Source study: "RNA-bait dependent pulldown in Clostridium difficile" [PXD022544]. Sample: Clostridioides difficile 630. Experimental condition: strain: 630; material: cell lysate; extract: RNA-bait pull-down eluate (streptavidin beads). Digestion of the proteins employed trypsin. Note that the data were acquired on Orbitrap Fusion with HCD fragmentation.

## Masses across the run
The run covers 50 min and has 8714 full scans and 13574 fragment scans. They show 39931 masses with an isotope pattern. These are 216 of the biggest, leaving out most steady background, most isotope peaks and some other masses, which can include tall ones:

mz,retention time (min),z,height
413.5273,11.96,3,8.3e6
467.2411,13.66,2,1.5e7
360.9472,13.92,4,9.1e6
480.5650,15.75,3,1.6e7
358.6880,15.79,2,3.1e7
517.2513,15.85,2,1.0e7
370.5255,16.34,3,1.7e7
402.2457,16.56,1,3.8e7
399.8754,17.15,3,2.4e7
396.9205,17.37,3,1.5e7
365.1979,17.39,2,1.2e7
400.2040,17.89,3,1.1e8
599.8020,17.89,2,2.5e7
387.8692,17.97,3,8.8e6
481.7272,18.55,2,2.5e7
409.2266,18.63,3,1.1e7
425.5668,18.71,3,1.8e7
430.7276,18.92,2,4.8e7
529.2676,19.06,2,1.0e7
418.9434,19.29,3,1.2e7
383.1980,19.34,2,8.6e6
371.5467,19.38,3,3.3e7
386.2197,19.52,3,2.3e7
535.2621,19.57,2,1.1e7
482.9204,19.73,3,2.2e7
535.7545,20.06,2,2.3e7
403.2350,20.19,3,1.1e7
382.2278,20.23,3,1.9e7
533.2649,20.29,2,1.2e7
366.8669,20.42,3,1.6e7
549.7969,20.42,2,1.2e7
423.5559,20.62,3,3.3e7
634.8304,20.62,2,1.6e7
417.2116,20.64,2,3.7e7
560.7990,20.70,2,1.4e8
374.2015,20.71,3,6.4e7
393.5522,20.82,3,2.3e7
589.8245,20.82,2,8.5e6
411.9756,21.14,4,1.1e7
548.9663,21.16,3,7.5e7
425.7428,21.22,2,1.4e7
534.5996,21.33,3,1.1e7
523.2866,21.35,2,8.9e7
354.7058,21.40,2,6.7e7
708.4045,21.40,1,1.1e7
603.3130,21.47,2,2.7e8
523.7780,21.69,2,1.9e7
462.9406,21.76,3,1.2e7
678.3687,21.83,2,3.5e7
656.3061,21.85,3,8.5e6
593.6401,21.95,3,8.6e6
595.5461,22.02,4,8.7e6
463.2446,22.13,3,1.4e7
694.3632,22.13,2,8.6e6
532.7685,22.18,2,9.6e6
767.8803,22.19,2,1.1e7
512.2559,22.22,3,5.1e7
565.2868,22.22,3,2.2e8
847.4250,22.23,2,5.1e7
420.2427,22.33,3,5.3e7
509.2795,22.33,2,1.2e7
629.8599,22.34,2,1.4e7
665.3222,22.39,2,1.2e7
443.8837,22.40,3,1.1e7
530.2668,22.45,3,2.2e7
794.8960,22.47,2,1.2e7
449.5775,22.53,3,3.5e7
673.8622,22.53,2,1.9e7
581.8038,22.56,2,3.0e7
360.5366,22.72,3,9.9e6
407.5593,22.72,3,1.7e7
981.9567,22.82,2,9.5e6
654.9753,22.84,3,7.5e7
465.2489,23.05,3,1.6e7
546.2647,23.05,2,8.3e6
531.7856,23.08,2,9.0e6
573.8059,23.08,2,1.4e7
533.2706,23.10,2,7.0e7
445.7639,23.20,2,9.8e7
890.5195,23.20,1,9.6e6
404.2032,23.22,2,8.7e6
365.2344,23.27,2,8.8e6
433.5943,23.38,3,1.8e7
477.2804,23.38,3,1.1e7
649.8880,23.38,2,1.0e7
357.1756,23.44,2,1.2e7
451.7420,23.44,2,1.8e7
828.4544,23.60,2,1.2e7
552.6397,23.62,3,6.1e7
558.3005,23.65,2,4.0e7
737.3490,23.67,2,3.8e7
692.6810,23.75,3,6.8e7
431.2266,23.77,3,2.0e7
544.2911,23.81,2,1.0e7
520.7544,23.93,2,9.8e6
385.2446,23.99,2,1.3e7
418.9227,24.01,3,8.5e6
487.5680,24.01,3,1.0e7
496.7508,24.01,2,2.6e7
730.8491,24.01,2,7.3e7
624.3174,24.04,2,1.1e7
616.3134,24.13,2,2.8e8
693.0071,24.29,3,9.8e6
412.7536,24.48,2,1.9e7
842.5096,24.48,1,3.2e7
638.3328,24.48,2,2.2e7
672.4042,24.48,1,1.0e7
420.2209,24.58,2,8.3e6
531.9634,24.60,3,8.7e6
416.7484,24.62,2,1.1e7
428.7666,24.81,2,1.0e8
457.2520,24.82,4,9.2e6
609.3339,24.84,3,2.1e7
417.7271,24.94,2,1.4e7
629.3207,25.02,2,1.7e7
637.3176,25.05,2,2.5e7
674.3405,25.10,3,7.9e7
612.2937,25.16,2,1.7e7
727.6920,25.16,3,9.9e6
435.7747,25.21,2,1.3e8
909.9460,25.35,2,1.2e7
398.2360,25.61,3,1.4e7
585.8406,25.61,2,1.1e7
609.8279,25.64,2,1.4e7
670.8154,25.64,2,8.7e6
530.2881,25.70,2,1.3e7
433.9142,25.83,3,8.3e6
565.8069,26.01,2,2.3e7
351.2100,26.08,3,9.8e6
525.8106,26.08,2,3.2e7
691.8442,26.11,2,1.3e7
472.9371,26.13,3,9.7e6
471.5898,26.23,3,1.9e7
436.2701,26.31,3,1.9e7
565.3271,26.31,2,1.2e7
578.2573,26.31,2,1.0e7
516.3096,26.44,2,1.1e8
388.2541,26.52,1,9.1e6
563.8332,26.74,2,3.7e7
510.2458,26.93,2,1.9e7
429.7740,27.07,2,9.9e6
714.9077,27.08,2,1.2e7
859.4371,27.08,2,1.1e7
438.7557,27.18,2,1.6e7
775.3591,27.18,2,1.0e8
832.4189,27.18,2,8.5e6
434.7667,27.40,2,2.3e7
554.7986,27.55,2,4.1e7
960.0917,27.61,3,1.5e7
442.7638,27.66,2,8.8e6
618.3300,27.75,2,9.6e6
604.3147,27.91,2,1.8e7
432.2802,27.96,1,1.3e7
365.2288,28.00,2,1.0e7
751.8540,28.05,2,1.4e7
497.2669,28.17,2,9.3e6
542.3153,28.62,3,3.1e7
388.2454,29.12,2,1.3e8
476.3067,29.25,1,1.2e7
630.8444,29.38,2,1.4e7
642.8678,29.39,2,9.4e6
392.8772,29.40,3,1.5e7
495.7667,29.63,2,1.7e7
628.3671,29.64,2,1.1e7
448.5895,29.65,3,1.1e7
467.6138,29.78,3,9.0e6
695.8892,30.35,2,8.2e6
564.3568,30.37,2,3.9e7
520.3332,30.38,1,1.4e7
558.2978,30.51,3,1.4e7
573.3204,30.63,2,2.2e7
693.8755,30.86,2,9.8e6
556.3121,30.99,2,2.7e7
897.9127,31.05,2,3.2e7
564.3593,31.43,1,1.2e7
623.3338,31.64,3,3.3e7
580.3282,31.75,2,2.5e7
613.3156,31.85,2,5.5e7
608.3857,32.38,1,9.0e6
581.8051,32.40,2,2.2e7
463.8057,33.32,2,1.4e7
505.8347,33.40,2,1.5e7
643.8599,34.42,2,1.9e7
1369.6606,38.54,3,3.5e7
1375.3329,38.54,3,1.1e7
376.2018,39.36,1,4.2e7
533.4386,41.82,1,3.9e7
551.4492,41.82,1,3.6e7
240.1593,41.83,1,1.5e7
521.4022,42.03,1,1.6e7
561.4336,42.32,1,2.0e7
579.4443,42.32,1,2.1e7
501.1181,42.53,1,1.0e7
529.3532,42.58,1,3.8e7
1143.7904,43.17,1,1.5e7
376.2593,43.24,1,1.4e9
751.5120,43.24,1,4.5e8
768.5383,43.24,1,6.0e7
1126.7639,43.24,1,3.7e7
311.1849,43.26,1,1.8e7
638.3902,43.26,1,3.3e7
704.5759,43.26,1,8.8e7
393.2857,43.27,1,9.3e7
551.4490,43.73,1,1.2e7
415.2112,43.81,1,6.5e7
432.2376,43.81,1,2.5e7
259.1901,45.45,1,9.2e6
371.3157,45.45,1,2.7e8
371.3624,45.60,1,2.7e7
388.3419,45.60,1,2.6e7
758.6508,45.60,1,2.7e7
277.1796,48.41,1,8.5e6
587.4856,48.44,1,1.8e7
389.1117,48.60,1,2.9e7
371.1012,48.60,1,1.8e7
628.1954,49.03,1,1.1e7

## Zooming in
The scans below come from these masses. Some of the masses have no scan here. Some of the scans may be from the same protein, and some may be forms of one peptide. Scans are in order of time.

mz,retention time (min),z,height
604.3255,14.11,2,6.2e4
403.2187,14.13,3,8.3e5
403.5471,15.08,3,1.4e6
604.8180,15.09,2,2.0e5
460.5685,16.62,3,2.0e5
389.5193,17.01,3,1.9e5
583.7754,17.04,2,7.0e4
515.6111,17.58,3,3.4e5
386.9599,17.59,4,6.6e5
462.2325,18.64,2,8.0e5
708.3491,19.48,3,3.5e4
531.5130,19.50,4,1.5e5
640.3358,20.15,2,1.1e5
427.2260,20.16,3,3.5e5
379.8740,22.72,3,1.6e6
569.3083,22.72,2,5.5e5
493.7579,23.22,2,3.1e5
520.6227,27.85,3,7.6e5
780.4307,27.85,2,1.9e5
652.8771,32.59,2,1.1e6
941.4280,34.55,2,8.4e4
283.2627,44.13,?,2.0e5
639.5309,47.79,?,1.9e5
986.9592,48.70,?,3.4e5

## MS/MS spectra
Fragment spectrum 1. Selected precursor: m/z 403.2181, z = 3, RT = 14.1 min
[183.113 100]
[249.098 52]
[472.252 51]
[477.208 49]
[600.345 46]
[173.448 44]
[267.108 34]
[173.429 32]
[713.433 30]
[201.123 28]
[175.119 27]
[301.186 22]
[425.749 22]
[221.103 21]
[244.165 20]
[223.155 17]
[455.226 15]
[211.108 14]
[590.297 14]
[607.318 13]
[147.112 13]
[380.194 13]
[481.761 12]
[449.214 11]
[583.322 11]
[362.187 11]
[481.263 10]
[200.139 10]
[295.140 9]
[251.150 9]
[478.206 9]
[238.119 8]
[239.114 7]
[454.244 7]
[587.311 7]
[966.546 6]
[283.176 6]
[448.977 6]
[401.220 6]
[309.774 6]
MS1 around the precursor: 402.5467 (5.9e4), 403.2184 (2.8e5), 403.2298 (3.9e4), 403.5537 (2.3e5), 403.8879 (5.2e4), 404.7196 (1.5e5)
Candidate peptides:
  EVEHIKGNGPK [99%]
Source protein: Carbamoyl phosphate synthase small chain (carA, Q181J1)
Ion assignments:
147.112: y1+
244.165: y2+
301.186: y3+
472.252: y5+
600.345: y6+
713.433: y7+
425.749: y8++
283.176: y3-H2O+
455.226: y5-NH3+
583.322: y6-NH3+
481.263: y9-H2O++
481.761: y9-NH3++
211.108: b2-H2O+
477.208: b4-H2O+
590.297: b5-H2O+
201.123: a2+
223.155: internal HI-CO
239.114: internal EH-CO
249.098: internal EH-H2O
251.150: internal HI
267.108: internal EH
380.194: internal EHI

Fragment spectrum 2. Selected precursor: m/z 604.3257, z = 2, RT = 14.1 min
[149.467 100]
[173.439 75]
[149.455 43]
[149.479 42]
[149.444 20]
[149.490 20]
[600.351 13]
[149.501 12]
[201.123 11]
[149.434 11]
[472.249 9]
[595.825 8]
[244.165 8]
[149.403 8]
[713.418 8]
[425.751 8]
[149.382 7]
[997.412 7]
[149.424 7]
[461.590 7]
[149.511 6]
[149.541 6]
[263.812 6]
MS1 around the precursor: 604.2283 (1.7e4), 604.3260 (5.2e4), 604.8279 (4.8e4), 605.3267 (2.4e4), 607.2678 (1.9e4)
The same neutral mass as scan 1, at another charge and at about the same time. The peaks in common include that scan's y2+, y5+, y6+, y7+ and y8++.
Candidate peptides:
  EVEHIKGNGPK [90%]
Source protein: Carbamoyl phosphate synthase small chain (carA, Q181J1)
Ion assignments:
244.165: y2+
472.249: y5+
600.351: y6+
713.418: y7+
425.751: y8++
201.123: a2+

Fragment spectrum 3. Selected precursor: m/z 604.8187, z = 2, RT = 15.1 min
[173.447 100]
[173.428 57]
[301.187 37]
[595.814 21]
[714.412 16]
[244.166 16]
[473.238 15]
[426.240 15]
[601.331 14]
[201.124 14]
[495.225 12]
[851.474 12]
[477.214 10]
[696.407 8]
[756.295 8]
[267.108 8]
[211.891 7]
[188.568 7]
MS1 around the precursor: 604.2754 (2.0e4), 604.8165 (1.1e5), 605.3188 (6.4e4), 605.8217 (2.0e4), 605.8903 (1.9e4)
Compared with scan 2, the neutral mass is about 0.99 Da heavier. The peaks in common include that scan's y2+. Moved by the same mass, divided by the ion's charge: that scan's y5+ to 473.238, y6+ to 601.331, y7+ to 714.412, y8++ to 426.240.
Candidate peptides:
  EVEHIKGN(+0.98)GPK [98%]
Source protein: Carbamoyl phosphate synthase small chain (carA, Q181J1)
Ion assignments:
244.166: y2+
301.187: y3+
473.238: y5+
601.331: y6+
714.412: y7+
851.474: y8+
426.240: y8++
495.225: b4+
477.214: b4-H2O+
201.124: a2+
595.814: prec-H2O++
267.108: internal EH

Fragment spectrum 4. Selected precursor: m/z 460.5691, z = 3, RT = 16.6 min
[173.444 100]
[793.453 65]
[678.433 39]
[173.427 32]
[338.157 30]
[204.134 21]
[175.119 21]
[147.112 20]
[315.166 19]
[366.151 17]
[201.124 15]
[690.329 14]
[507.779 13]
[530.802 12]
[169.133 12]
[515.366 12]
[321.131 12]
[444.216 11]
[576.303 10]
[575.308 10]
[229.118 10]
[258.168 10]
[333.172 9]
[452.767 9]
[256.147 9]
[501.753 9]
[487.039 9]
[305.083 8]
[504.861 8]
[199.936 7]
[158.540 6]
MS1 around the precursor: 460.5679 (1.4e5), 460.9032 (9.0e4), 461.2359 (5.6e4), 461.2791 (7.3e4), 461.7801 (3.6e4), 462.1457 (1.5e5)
Candidate peptides:
  GGNHPVKDLEEGK [99%]
Source protein: Carbamoyl phosphate synthase small chain (carA, Q181J1)
Ion assignments:
147.112: y1+
204.134: y2+
333.172: y3+
575.308: y5+
690.329: y6+
507.779: y9++
576.303: y10++
366.151: b4+
315.166: y3-H2O+
338.157: a4+

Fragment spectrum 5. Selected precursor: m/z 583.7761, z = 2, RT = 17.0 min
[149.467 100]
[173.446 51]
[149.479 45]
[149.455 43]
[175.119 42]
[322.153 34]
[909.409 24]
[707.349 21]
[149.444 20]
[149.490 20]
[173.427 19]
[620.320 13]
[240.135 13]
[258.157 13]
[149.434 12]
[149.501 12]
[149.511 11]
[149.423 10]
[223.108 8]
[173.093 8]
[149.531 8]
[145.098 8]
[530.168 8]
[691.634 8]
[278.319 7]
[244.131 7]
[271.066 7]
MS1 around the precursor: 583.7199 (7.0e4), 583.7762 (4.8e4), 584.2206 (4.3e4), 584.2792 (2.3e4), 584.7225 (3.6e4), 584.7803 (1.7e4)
Candidate peptides:
  EKSDSPSNFR [90%]
Source protein: Carbamoyl phosphate synthase small chain (carA, Q181J1)
Ion assignments:
175.119: y1+
620.320: y5+
707.349: y6+
909.409: y8+
240.135: b2-H2O+

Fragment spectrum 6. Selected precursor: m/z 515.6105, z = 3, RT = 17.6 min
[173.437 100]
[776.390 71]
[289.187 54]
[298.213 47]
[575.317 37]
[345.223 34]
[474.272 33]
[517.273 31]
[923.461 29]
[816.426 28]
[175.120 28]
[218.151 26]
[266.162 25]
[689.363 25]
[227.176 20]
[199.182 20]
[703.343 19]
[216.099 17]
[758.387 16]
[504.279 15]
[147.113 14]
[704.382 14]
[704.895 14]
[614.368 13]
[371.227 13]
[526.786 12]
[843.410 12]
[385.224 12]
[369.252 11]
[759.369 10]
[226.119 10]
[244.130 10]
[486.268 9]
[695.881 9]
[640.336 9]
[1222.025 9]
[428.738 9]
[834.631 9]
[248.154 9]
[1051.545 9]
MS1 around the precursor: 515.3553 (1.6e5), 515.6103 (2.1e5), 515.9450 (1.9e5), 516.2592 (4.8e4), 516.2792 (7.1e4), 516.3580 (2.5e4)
Candidate peptides:
  HKLDKFSNTEAVR [99%]
Source protein: Carbamoyl phosphate synthase small chain (carA, Q181J1)
Ion assignments:
175.120: y1+
345.223: y3+
474.272: y4+
575.317: y5+
689.363: y6+
776.390: y7+
923.461: y8+
1051.545: y9+
640.336: y11++
704.382: y12++
266.162: b2+
385.224: b6++
428.738: b7++
758.387: y7-H2O+
759.369: y7-NH3+
517.273: y9-H2O++
695.881: y12-NH3++
248.154: b2-H2O+
216.099: internal NT
244.130: internal DK

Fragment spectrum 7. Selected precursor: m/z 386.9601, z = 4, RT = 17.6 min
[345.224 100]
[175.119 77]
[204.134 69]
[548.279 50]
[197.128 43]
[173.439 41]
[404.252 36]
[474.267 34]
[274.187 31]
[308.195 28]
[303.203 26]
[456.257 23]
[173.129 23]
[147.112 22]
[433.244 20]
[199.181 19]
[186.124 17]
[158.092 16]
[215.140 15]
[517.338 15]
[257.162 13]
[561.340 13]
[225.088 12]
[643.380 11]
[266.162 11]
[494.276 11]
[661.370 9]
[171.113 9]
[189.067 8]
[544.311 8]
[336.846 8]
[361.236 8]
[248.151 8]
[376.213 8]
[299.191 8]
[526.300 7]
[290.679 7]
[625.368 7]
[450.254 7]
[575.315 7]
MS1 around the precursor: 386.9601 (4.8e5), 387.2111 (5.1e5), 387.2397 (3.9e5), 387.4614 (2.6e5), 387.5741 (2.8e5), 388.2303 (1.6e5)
Same neutral mass as scan 6, at another charge and at about the same time. Shared peaks include that scan's b2+, y1+, y3+, y4+ and y5+.
Candidate peptides:
  HKLDKFSNTEAVR [99%]
Source protein: Carbamoyl phosphate synthase small chain (carA, Q181J1)
Ion assignments:
175.119: y1+
274.187: y2+
345.224: y3+
474.267: y4+
575.315: y5+
266.162: b2+
494.276: b4+
158.092: y1-NH3+
257.162: y2-NH3+
456.257: y4-H2O+
248.151: b2-H2O+
361.236: b3-H2O+
376.213: b6-H2O++
Likely interfering peptide: GKKETVITVGK (3+), giving y1+ 147.112, b2+ 186.124, y2+ 204.134, y3+ 303.203, y4+ 404.252, y5+ 517.338, b5+ 544.311, b6+ 643.380

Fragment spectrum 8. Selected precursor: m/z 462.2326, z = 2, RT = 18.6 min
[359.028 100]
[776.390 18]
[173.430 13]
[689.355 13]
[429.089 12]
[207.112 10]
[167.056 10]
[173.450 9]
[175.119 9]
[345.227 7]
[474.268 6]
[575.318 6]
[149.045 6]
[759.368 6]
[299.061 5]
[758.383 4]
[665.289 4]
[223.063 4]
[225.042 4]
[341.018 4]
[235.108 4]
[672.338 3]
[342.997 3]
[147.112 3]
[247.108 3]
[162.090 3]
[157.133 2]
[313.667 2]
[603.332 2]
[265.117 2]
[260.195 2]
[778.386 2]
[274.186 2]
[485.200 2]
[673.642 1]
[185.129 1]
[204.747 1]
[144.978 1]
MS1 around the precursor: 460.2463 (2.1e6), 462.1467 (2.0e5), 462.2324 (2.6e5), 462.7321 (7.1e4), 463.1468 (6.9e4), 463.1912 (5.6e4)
Compared with scan 6, this peptide measures about 621.36 Da lighter. The peaks in common include scan 6's y1+, y3+, y4+, y5+, y6+ and y7+.
Candidate peptides:
  FSNTEAVR [99%]
Source protein: Carbamoyl phosphate synthase small chain (carA, Q181J1)
Ion assignments:
175.119: y1+
274.186: y2+
345.227: y3+
474.268: y4+
575.318: y5+
689.355: y6+
776.390: y7+
235.108: b2+
672.338: y6-NH3+
758.383: y7-H2O+
759.368: y7-NH3+
207.112: a2+

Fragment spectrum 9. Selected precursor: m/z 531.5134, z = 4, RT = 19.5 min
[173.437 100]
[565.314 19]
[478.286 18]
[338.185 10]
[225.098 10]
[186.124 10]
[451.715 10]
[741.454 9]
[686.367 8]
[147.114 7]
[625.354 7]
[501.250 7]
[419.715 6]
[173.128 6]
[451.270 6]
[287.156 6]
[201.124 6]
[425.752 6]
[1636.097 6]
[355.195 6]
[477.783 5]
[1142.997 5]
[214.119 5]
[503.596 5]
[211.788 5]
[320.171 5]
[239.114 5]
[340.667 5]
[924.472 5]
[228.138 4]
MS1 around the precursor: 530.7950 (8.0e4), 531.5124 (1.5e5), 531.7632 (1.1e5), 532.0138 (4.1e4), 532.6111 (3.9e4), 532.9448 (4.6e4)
Candidate peptides:
  VTHINLNDNTVEGM(+15.99)RHEK [90%]
Source protein: Carbamoyl phosphate synthase small chain (carA, Q181J1)
Ion assignments:
147.114: y1+
451.715: y7++
501.250: y8++
201.124: b2+
338.185: b3+
451.270: b4+
565.314: b5+
419.715: y7-CH4SO++
320.171: b3-H2O+
173.128: a2+

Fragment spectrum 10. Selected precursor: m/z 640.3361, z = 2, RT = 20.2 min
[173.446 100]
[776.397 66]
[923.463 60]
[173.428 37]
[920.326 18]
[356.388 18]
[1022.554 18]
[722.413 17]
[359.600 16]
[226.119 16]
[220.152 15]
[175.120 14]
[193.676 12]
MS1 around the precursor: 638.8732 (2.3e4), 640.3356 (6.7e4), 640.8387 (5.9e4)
Compared with scan 6, this peptide measures about 265.15 Da lighter. Recurring here: that scan's y1+, y7+ and y8+.
Candidate peptides:
  LDKFSNTEAVR [90%]
Source protein: Carbamoyl phosphate synthase small chain (carA, Q181J1)
Ion assignments:
175.120: y1+
776.397: y7+
923.463: y8+

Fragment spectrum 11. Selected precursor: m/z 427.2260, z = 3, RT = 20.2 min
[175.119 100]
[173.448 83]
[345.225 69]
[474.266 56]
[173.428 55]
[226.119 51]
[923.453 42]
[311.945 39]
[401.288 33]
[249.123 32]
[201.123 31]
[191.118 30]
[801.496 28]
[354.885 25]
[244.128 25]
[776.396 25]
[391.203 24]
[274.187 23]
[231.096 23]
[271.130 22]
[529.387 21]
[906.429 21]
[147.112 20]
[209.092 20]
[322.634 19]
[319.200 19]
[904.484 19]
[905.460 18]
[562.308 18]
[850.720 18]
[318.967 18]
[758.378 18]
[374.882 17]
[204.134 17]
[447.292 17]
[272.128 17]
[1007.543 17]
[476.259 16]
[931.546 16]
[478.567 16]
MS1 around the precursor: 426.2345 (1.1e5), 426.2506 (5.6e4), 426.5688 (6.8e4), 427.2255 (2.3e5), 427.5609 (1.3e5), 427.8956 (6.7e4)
Same neutral mass as scan 10, in a different charge state and at about the same time. The peaks in common include scan 10's y1+, y7+ and y8+.
Candidate peptides:
  LDKFSNTEAVR [99%]
Source protein: Carbamoyl phosphate synthase small chain (carA, Q181J1)
Ion assignments:
175.119: y1+
274.187: y2+
345.225: y3+
474.266: y4+
776.396: y7+
923.453: y8+
758.378: y7-H2O+
905.460: y8-H2O+
906.429: y8-NH3+
244.128: b4-NH3++
201.123: a2+

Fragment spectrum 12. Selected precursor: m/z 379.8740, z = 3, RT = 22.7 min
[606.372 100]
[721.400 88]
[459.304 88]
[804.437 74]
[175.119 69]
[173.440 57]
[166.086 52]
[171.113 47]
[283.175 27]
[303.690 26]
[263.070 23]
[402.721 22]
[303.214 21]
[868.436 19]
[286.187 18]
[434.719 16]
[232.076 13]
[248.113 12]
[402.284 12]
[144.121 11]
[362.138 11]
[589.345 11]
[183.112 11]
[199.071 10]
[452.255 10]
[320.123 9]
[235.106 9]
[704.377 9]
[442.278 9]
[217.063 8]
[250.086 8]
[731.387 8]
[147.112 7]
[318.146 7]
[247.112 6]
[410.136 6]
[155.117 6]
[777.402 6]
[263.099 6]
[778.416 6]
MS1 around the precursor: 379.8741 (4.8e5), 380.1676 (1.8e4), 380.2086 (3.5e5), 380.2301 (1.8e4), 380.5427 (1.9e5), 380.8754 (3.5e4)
Candidate peptides:
  VAVM(+15.99)DFGVKR [99%]
Source protein: Carbamoyl phosphate synthase small chain (carA, Q181J1)
Ion assignments:
175.119: y1+
303.214: y2+
402.284: y3+
459.304: y4+
606.372: y5+
303.690: y5++
721.400: y6+
868.436: y7+
434.719: y7++
171.113: b2+
286.187: y2-NH3+
442.278: y4-NH3+
589.345: y5-NH3+
704.377: y6-NH3+
804.437: y7-CH4SO+
402.721: y7-CH4SO++
247.112: internal VM(+15.99)
263.070: internal M(+15.99)D
318.146: internal AVM(+15.99)
320.123: internal DFG
362.138: internal VM(+15.99)D
410.136: internal M(+15.99)DF

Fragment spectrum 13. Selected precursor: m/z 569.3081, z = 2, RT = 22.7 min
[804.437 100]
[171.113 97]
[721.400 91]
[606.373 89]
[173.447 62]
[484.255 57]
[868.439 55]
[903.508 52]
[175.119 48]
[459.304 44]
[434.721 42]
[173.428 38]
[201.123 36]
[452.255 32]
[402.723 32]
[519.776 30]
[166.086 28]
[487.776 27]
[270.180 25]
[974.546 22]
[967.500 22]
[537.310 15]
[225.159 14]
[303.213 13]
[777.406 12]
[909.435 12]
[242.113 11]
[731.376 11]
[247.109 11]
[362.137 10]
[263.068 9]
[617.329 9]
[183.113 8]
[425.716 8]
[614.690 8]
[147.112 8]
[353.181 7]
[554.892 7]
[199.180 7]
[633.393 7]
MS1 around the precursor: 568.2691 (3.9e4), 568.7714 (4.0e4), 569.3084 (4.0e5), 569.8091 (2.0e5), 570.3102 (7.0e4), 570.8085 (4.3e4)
Same neutral mass as scan 12, in a different charge state and at about the same time. The peaks in common include scan 12's b2+, y1+, y2+, y4+, y5+, y6+, y7+ and y7++.
Candidate peptides:
  VAVM(+15.99)DFGVKR [99%]
Source protein: Carbamoyl phosphate synthase small chain (carA, Q181J1)
Ion assignments:
175.119: y1+
303.213: y2+
459.304: y4+
606.373: y5+
721.400: y6+
868.439: y7+
434.721: y7++
967.500: y8+
484.255: y8++
519.776: y9++
171.113: b2+
270.180: b3+
804.437: y7-CH4SO+
402.723: y7-CH4SO++
425.716: y7-H2O++
903.508: y8-CH4SO+
452.255: y8-CH4SO++
974.546: y9-CH4SO+
487.776: y9-CH4SO++
537.310: prec-CH4SO++
247.109: internal VM(+15.99)
263.068: internal M(+15.99)D
362.137: internal VM(+15.99)D

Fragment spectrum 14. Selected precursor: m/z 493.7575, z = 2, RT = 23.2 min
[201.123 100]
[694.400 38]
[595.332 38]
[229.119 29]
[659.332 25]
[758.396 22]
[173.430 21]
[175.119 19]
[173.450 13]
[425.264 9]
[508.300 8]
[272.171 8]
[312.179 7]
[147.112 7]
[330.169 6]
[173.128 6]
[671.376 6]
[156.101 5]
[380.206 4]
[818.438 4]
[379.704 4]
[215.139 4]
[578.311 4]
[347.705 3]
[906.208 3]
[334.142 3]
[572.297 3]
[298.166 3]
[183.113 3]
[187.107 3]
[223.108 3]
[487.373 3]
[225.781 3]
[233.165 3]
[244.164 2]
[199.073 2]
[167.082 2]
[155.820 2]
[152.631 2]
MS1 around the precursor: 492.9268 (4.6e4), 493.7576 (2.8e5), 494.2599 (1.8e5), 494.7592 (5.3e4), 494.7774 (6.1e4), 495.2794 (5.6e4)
Candidate peptides:
  DIVSM(+15.99)IHR [99%]
Source protein: Transketolase, thiamine diphosphate binding subunit (tkt3, Q180V7)
Ion assignments:
175.119: y1+
312.179: y2+
425.264: y3+
572.297: y4+
659.332: y5+
330.169: y5++
758.396: y6+
379.704: y6++
229.119: b2+
508.300: y4-CH4SO+
595.332: y5-CH4SO+
694.400: y6-CH4SO+
347.705: y6-CH4SO++
201.123: a2+
187.107: internal VS
334.142: internal VSM(+15.99)

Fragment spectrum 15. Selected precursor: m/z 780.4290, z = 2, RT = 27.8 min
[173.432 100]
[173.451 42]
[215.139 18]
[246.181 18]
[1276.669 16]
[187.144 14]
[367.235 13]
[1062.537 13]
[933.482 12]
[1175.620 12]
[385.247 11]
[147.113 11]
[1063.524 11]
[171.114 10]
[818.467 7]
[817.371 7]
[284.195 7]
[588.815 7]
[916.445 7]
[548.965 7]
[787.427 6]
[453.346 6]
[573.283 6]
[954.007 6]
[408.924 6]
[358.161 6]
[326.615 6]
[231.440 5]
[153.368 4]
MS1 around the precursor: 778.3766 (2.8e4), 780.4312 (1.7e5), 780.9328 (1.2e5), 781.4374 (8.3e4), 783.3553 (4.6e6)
Candidate peptides:
  GIITLEDSKLEDVK [99%]
Source protein: Carbamoyl phosphate synthase small chain (carA, Q181J1)
Ion assignments:
147.113: y1+
246.181: y2+
818.467: y7+
933.482: y8+
1062.537: y9+
1175.620: y10+
1276.669: y11+
171.114: b2+
284.195: b3+
385.247: b4+
367.235: b4-H2O+
358.161: internal LED

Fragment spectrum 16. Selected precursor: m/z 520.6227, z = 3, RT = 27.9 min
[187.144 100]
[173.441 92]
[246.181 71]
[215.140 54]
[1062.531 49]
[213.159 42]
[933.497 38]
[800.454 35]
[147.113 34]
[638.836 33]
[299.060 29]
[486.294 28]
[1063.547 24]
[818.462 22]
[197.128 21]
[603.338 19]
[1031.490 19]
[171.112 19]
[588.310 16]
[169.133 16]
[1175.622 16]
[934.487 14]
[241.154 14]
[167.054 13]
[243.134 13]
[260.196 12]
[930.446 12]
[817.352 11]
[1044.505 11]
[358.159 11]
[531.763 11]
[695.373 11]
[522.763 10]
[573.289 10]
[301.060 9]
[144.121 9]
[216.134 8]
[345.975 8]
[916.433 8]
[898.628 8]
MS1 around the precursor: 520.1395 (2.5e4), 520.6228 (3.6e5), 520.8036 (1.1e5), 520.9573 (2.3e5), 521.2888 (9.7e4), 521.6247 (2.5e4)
The same neutral mass as scan 15, in a different charge state and at about the same time. Shared peaks include that scan's b2+, y1+, y2+, y7+, y8+, y9+ and y10+.
Candidate peptides:
  GIITLEDSKLEDVK [99%]
Source protein: Carbamoyl phosphate synthase small chain (carA, Q181J1)
Ion assignments:
147.113: y1+
246.181: y2+
603.338: y5+
818.462: y7+
933.497: y8+
1062.531: y9+
531.763: y9++
1175.622: y10+
588.310: y10++
638.836: y11++
695.373: y12++
171.112: b2+
800.454: y7-H2O+
1044.505: y9-H2O+
522.763: y9-H2O++
187.144: internal IT-CO
197.128: internal IT-H2O
215.140: internal IT
216.134: internal SK
243.134: internal LE
358.159: internal LED

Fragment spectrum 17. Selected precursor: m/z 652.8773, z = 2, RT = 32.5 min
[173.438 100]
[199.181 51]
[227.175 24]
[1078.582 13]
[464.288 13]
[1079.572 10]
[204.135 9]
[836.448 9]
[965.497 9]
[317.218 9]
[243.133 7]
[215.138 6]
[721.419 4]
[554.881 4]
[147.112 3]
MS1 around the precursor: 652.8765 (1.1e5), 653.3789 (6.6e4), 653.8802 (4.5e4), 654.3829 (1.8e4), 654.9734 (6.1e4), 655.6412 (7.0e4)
Candidate peptides:
  LILEDGTVFIGK [99%]
Source protein: Carbamoyl phosphate synthase small chain (carA, Q181J1)
Ion assignments:
147.112: y1+
204.135: y2+
317.218: y3+
464.288: y4+
721.419: y7+
836.448: y8+
965.497: y9+
1078.582: y10+
227.175: b2+
199.181: a2+
215.138: internal LE-CO
243.133: internal LE

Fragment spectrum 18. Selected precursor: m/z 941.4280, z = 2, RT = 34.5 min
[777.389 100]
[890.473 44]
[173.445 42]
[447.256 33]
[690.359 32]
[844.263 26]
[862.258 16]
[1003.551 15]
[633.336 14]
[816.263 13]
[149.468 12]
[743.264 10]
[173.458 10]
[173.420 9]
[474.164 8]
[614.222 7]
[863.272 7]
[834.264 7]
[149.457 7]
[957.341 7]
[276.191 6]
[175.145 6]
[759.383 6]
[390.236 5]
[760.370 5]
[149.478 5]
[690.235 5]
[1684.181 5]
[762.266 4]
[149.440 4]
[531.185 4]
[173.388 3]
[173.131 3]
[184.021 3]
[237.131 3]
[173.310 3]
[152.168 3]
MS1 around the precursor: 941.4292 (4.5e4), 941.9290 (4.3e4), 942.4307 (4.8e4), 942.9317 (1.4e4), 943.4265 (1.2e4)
Candidate peptides: none found

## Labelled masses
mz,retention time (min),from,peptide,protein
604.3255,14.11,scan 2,EVEHIKGNGPK,carA
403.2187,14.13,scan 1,EVEHIKGNGPK,carA
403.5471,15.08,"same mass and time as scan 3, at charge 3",EVEHIKGN(+0.98)GPK,carA
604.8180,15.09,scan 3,EVEHIKGN(+0.98)GPK,carA
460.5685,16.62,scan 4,GGNHPVKDLEEGK,carA
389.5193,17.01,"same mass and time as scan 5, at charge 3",EKSDSPSNFR,carA
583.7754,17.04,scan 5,EKSDSPSNFR,carA
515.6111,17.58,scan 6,HKLDKFSNTEAVR,carA
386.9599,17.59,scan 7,HKLDKFSNTEAVR,carA
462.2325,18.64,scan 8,FSNTEAVR,carA
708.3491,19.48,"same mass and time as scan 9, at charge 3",VTHINLNDNTVEGM(+15.99)RHEK,carA
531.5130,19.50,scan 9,VTHINLNDNTVEGM(+15.99)RHEK,carA
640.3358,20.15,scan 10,LDKFSNTEAVR,carA
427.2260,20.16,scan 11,LDKFSNTEAVR,carA
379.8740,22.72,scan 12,VAVM(+15.99)DFGVKR,carA
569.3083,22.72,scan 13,VAVM(+15.99)DFGVKR,carA
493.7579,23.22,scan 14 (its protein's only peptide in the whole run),DIVSM(+15.99)IHR,tkt3 (rests on one peptide)
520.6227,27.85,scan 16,GIITLEDSKLEDVK,carA
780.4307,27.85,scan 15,GIITLEDSKLEDVK,carA
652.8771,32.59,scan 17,LILEDGTVFIGK,carA
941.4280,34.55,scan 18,unknown,-
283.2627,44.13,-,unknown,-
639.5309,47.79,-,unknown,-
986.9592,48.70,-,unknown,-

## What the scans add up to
- Scans 1, 2, 3, 4, 5, 6, 7, 8, 9, 10, 11, 12, 13, 15, 16 and 17: 10 peptides of Carbamoyl phosphate synthase small chain (carA, Q181J1). These scans cover residues 5-16, 82-91, 128-154, 160-180, 268-280 and 301-318 of its 349 residues.